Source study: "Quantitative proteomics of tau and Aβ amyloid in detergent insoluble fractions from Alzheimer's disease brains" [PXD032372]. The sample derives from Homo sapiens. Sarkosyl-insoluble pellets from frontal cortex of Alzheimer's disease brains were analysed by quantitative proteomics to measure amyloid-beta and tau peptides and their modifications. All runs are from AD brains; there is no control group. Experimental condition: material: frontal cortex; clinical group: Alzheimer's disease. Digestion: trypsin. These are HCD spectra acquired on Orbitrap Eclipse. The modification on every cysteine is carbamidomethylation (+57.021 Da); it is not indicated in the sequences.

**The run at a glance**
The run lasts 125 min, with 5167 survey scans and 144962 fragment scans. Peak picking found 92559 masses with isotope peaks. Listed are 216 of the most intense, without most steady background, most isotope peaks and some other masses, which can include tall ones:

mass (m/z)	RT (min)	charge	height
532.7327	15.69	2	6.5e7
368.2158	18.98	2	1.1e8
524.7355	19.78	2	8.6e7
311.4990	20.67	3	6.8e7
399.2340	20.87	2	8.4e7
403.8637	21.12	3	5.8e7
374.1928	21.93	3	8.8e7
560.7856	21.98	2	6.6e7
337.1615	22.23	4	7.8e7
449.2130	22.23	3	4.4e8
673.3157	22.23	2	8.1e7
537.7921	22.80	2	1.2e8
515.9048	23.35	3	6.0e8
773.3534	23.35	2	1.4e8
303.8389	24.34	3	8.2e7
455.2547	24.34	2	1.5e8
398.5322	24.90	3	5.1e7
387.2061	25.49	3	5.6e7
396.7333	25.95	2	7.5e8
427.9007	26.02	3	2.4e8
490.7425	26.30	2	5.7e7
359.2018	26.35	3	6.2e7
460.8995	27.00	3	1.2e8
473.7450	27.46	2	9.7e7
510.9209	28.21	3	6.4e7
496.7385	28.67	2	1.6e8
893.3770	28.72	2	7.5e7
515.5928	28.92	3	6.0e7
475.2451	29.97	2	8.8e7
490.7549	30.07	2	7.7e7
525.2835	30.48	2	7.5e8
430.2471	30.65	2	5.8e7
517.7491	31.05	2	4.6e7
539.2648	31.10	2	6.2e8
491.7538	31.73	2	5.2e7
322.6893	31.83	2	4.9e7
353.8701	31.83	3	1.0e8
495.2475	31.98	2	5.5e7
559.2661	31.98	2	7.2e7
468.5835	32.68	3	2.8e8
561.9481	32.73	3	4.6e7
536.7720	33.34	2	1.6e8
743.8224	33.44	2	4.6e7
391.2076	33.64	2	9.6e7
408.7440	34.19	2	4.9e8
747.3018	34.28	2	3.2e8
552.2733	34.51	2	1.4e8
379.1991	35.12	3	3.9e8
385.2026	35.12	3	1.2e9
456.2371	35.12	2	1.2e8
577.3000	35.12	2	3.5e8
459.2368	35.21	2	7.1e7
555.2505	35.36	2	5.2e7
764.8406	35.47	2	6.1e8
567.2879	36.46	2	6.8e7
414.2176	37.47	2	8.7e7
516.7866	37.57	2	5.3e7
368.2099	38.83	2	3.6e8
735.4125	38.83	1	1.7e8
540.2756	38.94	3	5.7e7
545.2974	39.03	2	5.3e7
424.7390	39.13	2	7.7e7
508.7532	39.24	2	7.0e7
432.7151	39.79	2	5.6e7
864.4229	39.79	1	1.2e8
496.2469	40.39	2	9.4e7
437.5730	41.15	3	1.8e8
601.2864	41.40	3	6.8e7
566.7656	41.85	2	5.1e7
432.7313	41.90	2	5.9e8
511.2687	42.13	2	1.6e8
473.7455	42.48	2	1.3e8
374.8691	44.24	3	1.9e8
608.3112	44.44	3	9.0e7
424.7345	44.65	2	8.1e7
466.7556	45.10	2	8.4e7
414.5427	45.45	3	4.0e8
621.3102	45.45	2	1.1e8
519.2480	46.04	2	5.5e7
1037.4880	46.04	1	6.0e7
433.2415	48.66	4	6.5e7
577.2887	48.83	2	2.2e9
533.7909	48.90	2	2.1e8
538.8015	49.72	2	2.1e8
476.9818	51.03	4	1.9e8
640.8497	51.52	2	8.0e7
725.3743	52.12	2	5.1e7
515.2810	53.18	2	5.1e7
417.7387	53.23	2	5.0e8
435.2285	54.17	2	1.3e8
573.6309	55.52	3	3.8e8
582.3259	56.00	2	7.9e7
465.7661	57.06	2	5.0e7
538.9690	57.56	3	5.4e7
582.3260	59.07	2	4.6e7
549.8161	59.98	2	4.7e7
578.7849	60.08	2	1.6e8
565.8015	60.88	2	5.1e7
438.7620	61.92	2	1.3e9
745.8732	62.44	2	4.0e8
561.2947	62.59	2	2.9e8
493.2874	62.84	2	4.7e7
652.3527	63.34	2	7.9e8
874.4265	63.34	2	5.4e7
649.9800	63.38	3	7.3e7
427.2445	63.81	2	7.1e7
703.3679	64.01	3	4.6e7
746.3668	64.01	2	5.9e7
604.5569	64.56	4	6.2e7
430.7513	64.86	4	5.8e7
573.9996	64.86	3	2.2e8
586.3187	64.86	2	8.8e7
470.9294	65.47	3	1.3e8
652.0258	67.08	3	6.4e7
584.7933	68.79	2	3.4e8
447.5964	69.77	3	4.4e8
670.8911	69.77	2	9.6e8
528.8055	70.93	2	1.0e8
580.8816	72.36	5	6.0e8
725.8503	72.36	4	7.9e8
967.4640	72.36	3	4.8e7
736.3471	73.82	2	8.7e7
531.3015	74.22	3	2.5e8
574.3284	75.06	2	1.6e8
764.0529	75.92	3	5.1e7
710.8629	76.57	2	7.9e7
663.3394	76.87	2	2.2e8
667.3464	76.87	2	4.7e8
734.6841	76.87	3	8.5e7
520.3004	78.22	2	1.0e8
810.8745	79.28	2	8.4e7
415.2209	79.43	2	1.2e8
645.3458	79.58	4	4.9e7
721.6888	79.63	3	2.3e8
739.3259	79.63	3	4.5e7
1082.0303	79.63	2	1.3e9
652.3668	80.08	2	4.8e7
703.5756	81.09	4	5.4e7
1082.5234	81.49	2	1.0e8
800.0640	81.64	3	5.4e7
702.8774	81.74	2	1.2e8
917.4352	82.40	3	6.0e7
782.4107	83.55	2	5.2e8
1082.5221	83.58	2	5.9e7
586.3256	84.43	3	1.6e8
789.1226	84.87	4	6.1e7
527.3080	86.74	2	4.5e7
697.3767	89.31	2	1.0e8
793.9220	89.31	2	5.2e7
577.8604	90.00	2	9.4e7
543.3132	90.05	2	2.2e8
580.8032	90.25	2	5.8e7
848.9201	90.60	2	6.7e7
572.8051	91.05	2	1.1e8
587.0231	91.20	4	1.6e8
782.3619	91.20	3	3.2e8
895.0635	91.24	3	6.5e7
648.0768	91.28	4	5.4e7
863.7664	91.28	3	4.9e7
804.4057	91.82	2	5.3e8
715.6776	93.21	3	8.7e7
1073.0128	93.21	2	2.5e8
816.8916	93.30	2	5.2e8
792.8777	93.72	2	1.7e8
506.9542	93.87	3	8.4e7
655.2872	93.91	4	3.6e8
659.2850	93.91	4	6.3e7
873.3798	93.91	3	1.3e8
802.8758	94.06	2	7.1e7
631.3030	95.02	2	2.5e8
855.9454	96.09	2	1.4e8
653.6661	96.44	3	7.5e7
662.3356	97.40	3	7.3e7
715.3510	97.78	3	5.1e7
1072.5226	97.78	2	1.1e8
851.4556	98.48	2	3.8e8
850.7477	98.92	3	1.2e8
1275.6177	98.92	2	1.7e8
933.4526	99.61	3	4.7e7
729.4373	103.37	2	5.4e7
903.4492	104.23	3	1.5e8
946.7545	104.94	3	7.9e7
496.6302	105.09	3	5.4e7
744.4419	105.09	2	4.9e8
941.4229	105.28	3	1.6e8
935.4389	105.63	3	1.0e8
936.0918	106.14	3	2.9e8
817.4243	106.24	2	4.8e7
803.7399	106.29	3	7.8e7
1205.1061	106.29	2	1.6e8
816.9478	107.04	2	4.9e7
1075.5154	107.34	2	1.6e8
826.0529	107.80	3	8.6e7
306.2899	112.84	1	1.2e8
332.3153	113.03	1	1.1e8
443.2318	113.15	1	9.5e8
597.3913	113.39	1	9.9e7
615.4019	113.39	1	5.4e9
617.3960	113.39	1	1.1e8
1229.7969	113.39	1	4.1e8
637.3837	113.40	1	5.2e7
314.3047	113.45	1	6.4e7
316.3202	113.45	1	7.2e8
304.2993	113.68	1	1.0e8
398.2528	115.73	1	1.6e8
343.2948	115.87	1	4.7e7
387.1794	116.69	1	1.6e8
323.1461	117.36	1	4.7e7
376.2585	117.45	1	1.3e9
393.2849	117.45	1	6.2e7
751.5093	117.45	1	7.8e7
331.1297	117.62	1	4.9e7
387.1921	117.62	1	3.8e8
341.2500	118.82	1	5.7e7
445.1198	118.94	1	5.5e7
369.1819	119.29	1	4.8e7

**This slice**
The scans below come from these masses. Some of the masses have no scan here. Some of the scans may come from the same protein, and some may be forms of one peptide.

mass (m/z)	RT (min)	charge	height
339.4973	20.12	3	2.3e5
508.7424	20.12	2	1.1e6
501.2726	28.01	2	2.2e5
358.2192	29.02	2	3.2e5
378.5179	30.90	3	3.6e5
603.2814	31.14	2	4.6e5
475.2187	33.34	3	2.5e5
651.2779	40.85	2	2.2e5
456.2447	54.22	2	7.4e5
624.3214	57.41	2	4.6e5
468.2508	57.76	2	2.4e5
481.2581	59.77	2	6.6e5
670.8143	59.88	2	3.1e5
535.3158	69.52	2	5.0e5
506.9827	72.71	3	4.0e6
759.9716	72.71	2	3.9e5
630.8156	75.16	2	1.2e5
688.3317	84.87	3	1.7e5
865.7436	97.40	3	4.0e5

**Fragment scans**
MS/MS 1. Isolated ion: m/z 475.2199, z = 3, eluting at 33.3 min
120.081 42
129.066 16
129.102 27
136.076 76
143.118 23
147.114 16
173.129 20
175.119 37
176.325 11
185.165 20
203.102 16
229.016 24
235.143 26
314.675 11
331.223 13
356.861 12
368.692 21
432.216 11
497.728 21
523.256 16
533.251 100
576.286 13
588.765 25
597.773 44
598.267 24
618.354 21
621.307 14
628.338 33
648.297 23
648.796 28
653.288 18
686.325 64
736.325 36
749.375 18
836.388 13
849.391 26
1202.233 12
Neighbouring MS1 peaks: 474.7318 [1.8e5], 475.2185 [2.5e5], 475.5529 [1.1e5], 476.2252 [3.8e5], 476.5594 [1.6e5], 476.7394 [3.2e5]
Assignment: GATEAEEEFERR, very high
From: Serine/threonine-protein kinase LMTK1 (AATK, Q6ZMQ8)
Assigned peaks:
120.081 → immonium F
129.066 → b2
175.119 → y1
331.223 → y2
368.692 → y5²⁺
533.251 → y8²⁺
588.765 → y9-H2O²⁺
597.773 → y9²⁺
648.297 → y10²⁺
648.796 → y10²⁺ iso1

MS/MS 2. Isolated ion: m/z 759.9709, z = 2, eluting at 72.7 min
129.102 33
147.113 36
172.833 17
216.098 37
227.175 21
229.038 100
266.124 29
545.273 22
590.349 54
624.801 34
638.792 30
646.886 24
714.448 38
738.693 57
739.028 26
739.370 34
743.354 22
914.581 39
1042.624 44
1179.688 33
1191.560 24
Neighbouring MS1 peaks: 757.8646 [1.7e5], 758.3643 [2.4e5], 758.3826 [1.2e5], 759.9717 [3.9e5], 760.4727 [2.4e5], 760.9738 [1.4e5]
Assignment: LLIHQSLAGGIIGVK, high
From: Heterogeneous nuclear ribonucleoprotein K (HNRNPK, P61978)
Assigned peaks:
129.102 → y1-H2O
147.113 → y1
227.175 → b2
590.349 → y12²⁺
646.886 → y13²⁺
714.448 → y8
914.581 → y10
1042.624 → y11
1179.688 → y12

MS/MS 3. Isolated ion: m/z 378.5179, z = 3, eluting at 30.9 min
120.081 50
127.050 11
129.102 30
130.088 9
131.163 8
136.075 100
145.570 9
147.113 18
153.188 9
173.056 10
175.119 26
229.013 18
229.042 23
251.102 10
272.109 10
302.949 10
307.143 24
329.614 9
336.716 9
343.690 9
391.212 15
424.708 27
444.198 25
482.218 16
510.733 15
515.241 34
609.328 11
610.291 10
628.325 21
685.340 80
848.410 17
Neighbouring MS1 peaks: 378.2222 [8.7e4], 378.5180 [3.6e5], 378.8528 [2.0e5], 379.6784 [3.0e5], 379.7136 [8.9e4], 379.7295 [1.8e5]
Assignment: IGDYGLAHCK, very high
From: Serine/threonine-protein kinase LMTK1 (AATK, Q6ZMQ8)
Assigned peaks:
129.102 → y1-H2O
130.088 → y1-NH3
136.075 → immonium Y
147.113 → y1
173.056 → int(GD)
307.143 → y2
424.708 → y7²⁺
444.198 → y3
482.218 → y8²⁺
510.733 → y9²⁺
515.241 → y4
628.325 → y5
685.340 → y6
848.410 → y7

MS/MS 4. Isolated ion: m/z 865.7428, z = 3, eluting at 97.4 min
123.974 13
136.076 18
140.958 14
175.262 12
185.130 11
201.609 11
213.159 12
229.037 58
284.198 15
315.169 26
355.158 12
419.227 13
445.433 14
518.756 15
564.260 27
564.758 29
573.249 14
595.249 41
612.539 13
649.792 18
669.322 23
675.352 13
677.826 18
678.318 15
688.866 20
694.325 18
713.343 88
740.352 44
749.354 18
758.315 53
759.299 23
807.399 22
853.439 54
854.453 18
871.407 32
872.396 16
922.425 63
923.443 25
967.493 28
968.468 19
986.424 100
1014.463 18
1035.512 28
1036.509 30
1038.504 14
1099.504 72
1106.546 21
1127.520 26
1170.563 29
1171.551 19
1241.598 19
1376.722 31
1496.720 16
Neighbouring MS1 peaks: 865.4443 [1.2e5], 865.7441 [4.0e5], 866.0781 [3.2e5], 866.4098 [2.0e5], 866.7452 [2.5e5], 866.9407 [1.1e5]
Assignment: KADPQEAINCLNAAIDIYTDM[Oxidation]GR, very high
From: Beta-soluble NSF attachment protein (NAPB, Q9H115)
Assigned peaks:
136.076 → immonium Y
185.130 → int(AI)
315.169 → b3
564.260 → b10²⁺
564.758 → b10²⁺ iso1
595.249 → y5
669.322 → b6
677.826 → b12²⁺
678.318 → y12²⁺
713.343 → b13²⁺
740.352 → b7
758.315 → y6
807.399 → y7-CH4SO
853.439 → b8
871.407 → y7
922.425 → y8-CH4SO
967.493 → b9
986.424 → y8
1035.512 → y9-CH4SO
1036.509 → y9-CH4SO iso1
1099.504 → y9
1106.546 → y10-CH4SO
1127.520 → b10
1170.563 → y10
1241.598 → y11
1496.720 → b14

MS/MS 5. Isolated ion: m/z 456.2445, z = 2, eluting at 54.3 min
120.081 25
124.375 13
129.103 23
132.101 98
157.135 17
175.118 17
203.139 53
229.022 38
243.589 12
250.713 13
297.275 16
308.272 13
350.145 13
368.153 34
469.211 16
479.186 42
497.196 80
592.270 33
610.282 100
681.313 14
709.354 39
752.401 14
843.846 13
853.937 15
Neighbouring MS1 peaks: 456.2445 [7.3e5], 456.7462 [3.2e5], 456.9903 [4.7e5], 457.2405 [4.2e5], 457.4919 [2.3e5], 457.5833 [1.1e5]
Assignment: ETHEIVAL, high; ETHEIVAI, very low
From: Cyclin-dependent kinase 5 (CDK5, Q00535) (or a close relative)
Assigned peaks (first sequence):
132.101 → y1
203.139 → y2
350.145 → b3-H2O
368.153 → b3
479.186 → b4-H2O
497.196 → b4
592.270 → b5-H2O
610.282 → b5
709.354 → b6

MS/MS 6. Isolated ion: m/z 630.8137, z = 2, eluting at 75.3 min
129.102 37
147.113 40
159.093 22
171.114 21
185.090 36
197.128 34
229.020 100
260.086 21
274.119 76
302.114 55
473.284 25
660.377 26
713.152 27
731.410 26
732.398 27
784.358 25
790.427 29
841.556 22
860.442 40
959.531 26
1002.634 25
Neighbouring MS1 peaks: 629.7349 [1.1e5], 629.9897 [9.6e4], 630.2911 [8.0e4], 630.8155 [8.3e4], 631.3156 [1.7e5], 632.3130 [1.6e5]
Assignment: DWVEALNQASK, very high
From: Pleckstrin homology domain-containing family A member 2 (PLEKHA2, Q9HB19)
Assigned peaks:
129.102 → y1-H2O
147.113 → y1
159.093 → immonium W
274.119 → a2
302.114 → b2
660.377 → y6
731.410 → y7
860.442 → y8
959.531 → y9

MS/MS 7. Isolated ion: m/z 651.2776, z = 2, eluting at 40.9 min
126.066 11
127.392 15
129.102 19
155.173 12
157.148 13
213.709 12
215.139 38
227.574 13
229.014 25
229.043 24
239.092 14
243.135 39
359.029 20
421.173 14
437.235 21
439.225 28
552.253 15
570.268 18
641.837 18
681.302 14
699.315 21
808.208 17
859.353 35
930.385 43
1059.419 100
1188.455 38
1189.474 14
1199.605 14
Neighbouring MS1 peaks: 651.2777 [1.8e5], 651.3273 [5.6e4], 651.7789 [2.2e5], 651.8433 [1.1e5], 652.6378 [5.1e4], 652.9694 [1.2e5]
Assignment: IEEACEMYTR, very high
From: Beta-soluble NSF attachment protein (NAPB, Q9H115)
Assigned peaks:
215.139 → a2
243.135 → b2
421.173 → y6-H2O²⁺
439.225 → y3
552.253 → y4-H2O
570.268 → y4
681.302 → y5-H2O
699.315 → y5
859.353 → y6
930.385 → y7
1059.419 → y8
1188.455 → y9

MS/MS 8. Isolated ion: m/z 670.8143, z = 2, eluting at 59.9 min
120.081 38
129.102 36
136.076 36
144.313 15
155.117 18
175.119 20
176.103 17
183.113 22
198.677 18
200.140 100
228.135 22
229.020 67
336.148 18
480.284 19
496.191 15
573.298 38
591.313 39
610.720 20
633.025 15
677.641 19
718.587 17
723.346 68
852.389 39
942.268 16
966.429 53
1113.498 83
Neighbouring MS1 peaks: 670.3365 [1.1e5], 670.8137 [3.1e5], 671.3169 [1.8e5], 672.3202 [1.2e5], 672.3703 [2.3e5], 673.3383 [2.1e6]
Assignment: NLFNEGNDVYR, very high
From: Zinc finger CCCH domain-containing protein 7A (ZC3H7A, Q8IWR0)
Assigned peaks:
120.081 → immonium F
136.076 → immonium Y
175.119 → y1
200.140 → a2
228.135 → b2
723.346 → y6
852.389 → y7
966.429 → y8
1113.498 → y9

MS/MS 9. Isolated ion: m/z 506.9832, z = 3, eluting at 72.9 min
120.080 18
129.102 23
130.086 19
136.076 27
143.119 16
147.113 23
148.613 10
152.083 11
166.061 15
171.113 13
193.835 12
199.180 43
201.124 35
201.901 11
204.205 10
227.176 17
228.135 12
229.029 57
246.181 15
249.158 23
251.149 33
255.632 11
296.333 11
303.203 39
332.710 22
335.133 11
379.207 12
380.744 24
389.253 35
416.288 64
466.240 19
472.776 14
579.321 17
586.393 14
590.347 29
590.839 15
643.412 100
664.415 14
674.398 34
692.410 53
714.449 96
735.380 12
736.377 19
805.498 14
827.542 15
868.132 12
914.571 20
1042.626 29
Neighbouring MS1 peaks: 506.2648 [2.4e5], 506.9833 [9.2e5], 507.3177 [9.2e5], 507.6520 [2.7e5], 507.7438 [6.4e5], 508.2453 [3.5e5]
Same neutral mass as scan 2, at another charge and at about the same time. Recurring here: that scan's b2, y1, y8, y10, y11 and y12²⁺.
Assignment: LLIHQSLAGGIIGVK, very high
From: Heterogeneous nuclear ribonucleoprotein K (HNRNPK, P61978)
Assigned peaks:
129.102 → y1-H2O
130.086 → y1-NH3
143.119 → int(GI-CO)
147.113 → y1
171.113 → int(GI)
199.180 → a2
201.124 → int(SL)
227.176 → b2
228.135 → int(GGI)
246.181 → y2
251.149 → int(IH)
303.203 → y3
379.207 → int(IHQ)
416.288 → y4
466.240 → int(IHQS)
586.393 → y6
590.347 → y12²⁺
643.412 → y7
664.415 → a6
674.398 → b6-H2O
692.410 → b6
714.449 → y8
805.498 → b7
827.542 → y9
914.571 → y10
1042.626 → y11

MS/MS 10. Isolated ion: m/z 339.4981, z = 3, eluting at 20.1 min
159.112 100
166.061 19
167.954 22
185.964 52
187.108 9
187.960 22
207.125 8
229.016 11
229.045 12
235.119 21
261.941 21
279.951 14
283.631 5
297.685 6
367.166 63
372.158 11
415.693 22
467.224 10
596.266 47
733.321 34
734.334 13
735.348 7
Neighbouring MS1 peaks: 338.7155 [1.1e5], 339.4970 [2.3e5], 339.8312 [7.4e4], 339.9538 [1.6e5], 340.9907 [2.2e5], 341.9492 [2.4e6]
Assignment: SVPHEEYR, very high
From: Myelin expression factor 2 (MYEF2, Q9P2K5)
Assigned peaks:
159.112 → a2
187.108 → b2
207.125 → int(PH-CO)
235.119 → int(PH)
367.166 → y5²⁺
415.693 → y6²⁺
467.224 → y3
596.266 → y4
733.321 → y5

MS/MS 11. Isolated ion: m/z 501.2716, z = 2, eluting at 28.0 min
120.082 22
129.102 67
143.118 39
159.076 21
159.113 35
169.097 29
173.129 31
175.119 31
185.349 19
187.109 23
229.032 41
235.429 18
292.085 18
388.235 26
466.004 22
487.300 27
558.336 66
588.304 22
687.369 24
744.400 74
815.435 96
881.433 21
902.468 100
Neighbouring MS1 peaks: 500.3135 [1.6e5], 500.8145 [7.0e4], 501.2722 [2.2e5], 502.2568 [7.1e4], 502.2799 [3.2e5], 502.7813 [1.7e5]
Assignment: VSAGEAVVNR, very high
From: Proteasome subunit beta type-9 (PSMB9, P28065)
Assigned peaks:
159.076 → int(SA)
159.113 → a2
169.097 → b2-H2O
175.119 → y1
187.109 → b2
388.235 → y3
487.300 → y4
558.336 → y5
744.400 → y7
815.435 → y8
902.468 → y9

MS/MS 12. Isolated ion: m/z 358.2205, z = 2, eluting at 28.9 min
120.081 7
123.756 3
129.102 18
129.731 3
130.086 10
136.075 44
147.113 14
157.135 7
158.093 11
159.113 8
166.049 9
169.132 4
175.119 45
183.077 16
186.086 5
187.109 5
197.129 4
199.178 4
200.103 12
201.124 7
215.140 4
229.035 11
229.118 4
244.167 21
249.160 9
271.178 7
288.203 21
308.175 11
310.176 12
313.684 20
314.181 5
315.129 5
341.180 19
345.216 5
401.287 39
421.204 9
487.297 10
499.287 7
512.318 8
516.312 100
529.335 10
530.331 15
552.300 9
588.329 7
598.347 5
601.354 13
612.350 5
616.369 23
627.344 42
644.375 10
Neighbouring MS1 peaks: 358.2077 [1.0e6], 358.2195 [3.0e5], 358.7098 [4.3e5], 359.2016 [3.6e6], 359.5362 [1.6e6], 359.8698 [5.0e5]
Assignment: VSIATPK, high
From: Pleckstrin homology domain-containing family A member 2 (PLEKHA2, Q9HB19)
Assigned peaks:
129.102 → y1-H2O
130.086 → y1-NH3
147.113 → y1
159.113 → a2
187.109 → b2
244.167 → y2
345.216 → y3
512.318 → y5-NH3
529.335 → y5
616.369 → y6

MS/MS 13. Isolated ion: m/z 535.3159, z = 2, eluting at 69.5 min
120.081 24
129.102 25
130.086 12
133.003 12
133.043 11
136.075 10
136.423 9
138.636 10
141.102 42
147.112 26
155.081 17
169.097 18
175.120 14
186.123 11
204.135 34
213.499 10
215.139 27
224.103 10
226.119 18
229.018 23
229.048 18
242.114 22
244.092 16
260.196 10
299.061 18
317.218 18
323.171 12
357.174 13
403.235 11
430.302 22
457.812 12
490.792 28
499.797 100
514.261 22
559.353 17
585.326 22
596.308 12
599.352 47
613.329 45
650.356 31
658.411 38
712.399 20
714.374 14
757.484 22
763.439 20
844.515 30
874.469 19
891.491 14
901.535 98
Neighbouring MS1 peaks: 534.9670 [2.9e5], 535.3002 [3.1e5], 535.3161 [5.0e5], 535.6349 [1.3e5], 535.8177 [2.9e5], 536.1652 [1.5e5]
Assignment: APGSVVELLGK, very high
From: Phenylalanine--tRNA ligase, mitochondrial (FARS2, O95363)
Assigned peaks:
129.102 → y1-H2O
130.086 → y1-NH3
141.102 → a2
147.112 → y1
155.081 → int(PG)
169.097 → b2
186.123 → y2-H2O
204.135 → y2
224.103 → int(PGS-H2O)
226.119 → b3
242.114 → int(PGS)
317.218 → y3
430.302 → y4
490.792 → y10-H2O²⁺
499.797 → y10²⁺
658.411 → y6
757.484 → y7
844.515 → y8
901.535 → y9
Probable second peptide in the scan: KQQEVVQIDQFLK (3+, m/z 534.97): y2 260.196, b4 514.261, b5 613.329, b6 712.399, y6 763.439, y7 891.491

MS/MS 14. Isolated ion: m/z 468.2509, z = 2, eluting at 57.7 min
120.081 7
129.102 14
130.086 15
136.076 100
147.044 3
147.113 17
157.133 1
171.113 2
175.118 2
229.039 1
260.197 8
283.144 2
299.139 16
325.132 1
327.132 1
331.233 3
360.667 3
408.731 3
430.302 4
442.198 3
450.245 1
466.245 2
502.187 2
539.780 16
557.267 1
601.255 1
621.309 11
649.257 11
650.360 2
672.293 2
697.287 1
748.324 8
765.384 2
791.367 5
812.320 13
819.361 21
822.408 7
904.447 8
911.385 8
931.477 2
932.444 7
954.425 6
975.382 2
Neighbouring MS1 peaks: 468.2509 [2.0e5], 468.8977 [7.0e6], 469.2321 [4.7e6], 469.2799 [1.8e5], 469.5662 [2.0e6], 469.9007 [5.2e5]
Assignment: IGDSLFGAR, high
From: G-protein coupled receptor-associated sorting protein 1 (GPRASP1, Q5JY77)
Assigned peaks:
120.081 → immonium F
171.113 → b2
175.118 → y1
450.245 → y4
650.360 → y6
765.384 → y7
822.408 → y8

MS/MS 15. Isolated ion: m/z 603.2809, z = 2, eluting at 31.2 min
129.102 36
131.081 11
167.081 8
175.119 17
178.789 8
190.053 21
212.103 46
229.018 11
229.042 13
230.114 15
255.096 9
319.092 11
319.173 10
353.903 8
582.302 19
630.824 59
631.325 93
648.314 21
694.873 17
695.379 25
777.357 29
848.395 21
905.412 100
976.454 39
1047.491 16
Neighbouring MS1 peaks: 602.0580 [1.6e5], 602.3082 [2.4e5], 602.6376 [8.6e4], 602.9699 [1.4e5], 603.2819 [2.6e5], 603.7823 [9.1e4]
Assignment: ASAAGAECELAR, very high
From: RING finger protein unkempt homolog (UNK, Q9C0B0)
Assigned peaks:
131.081 → a2
175.119 → y1
212.103 → b3-H2O
230.114 → b3
648.314 → y5
777.357 → y6
848.395 → y7
905.412 → y8
976.454 → y9
1047.491 → y10

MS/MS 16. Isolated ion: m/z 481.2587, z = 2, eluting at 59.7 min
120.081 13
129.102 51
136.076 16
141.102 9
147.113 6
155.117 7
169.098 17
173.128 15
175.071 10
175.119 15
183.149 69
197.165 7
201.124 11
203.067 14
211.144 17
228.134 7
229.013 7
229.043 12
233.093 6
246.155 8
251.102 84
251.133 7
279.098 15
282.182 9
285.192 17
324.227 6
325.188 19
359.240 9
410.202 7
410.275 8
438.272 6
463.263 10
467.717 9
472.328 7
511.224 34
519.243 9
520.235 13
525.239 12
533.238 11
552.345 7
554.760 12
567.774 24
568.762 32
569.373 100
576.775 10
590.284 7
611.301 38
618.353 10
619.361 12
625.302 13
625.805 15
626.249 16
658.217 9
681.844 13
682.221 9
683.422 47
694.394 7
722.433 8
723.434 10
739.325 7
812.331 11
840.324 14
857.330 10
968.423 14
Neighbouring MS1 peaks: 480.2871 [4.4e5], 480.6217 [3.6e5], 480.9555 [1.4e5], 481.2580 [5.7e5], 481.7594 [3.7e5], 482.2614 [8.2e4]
Assignment: DYNPLLAR, very high
From: Microtubule-associated protein RP/EB family member 3 (MAPRE3, Q9UPY8)
Assigned peaks:
136.076 → immonium Y
175.119 → y1
246.155 → y2
251.102 → a2
279.098 → b2
285.192 → y5²⁺
324.227 → int(PLL)
325.188 → int(NPL)
359.240 → y3
438.272 → int(NPLL)
472.328 → y4
552.345 → y5-NH3
569.373 → y5
683.422 → y6

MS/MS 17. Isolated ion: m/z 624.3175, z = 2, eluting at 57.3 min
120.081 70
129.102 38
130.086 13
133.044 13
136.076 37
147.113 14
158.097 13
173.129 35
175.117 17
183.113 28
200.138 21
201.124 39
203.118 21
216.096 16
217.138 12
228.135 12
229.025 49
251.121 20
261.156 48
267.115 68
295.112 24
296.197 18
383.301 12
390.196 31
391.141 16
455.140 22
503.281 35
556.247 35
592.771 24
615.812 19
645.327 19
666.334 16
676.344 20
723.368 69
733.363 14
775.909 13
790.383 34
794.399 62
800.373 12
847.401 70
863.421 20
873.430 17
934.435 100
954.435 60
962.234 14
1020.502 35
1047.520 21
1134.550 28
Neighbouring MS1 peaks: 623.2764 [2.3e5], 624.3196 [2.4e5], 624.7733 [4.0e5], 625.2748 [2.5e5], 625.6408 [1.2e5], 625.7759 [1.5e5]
Assignment: LSLSGGGPEFQR, high
From: C-Jun-amino-terminal kinase-interacting protein 2 (MAPK8IP2, Q13387)
Assigned peaks:
120.081 → immonium F
173.129 → a2
175.117 → y1
183.113 → b2-H2O
201.124 → b2
296.197 → b3-H2O
615.812 → p-NH3²⁺
676.344 → y5
733.363 → y6
790.383 → y7
847.401 → y8
934.435 → y9
1047.520 → y10
1134.550 → y11

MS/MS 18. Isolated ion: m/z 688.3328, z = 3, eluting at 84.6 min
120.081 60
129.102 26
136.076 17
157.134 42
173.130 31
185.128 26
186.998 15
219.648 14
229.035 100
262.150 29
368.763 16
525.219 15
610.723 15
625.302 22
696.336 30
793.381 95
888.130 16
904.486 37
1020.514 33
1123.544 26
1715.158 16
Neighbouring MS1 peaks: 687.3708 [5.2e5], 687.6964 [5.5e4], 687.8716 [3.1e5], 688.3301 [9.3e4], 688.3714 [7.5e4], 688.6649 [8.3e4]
Assignment: LALEKYEEM[Oxidation]FPAFTDSR, high
From: Beta-soluble NSF attachment protein (NAPB, Q9H115)
Assigned peaks:
120.081 → immonium F
136.076 → immonium Y
157.134 → a2
185.128 → b2
262.150 → y2
625.302 → y5
696.336 → y6
793.381 → y7
1123.544 → b9

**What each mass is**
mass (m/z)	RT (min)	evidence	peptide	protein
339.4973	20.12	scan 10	SVPHEEYR	MYEF2
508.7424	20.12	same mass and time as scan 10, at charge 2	SVPHEEYR	MYEF2
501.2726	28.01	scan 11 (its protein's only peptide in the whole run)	VSAGEAVVNR	PSMB9 (rests on one peptide)
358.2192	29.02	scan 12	VSIATPK	PLEKHA2
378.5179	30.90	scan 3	IGDYGLAHCK	AATK
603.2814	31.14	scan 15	ASAAGAECELAR	UNK
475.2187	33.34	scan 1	GATEAEEEFERR	AATK
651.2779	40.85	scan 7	IEEACEMYTR	NAPB
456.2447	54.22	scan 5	ETHEIVAL	CDK5 (or a close relative)
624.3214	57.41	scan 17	LSLSGGGPEFQR	MAPK8IP2
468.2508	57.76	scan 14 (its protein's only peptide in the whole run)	IGDSLFGAR	GPRASP1 (rests on one peptide)
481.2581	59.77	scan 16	DYNPLLAR	MAPRE3
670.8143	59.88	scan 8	NLFNEGNDVYR	ZC3H7A
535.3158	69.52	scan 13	APGSVVELLGK	FARS2
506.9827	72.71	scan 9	LLIHQSLAGGIIGVK	HNRNPK
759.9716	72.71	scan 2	LLIHQSLAGGIIGVK	HNRNPK
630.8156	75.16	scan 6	DWVEALNQASK	PLEKHA2
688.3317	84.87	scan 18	LALEKYEEM[Oxidation]FPAFTDSR	NAPB
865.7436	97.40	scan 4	KADPQEAINCLNAAIDIYTDM[Oxidation]GR	NAPB

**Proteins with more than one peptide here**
- Scans 1 and 3: 2 peptides of Serine/threonine-protein kinase LMTK1 (AATK, Q6ZMQ8). These scans cover residues 269-278 and 402-413 of its 1374 residues.
- Scans 4, 7 and 18: 3 peptides of Beta-soluble NSF attachment protein (NAPB, Q9H115). These scans cover residues 38-47, 94-116 and 223-239 of its 298 residues.
- Scans 6 and 12: 2 peptides of Pleckstrin homology domain-containing family A member 2 (PLEKHA2, Q9HB19). These scans cover residues 67-73 and 103-113 of its 425 residues.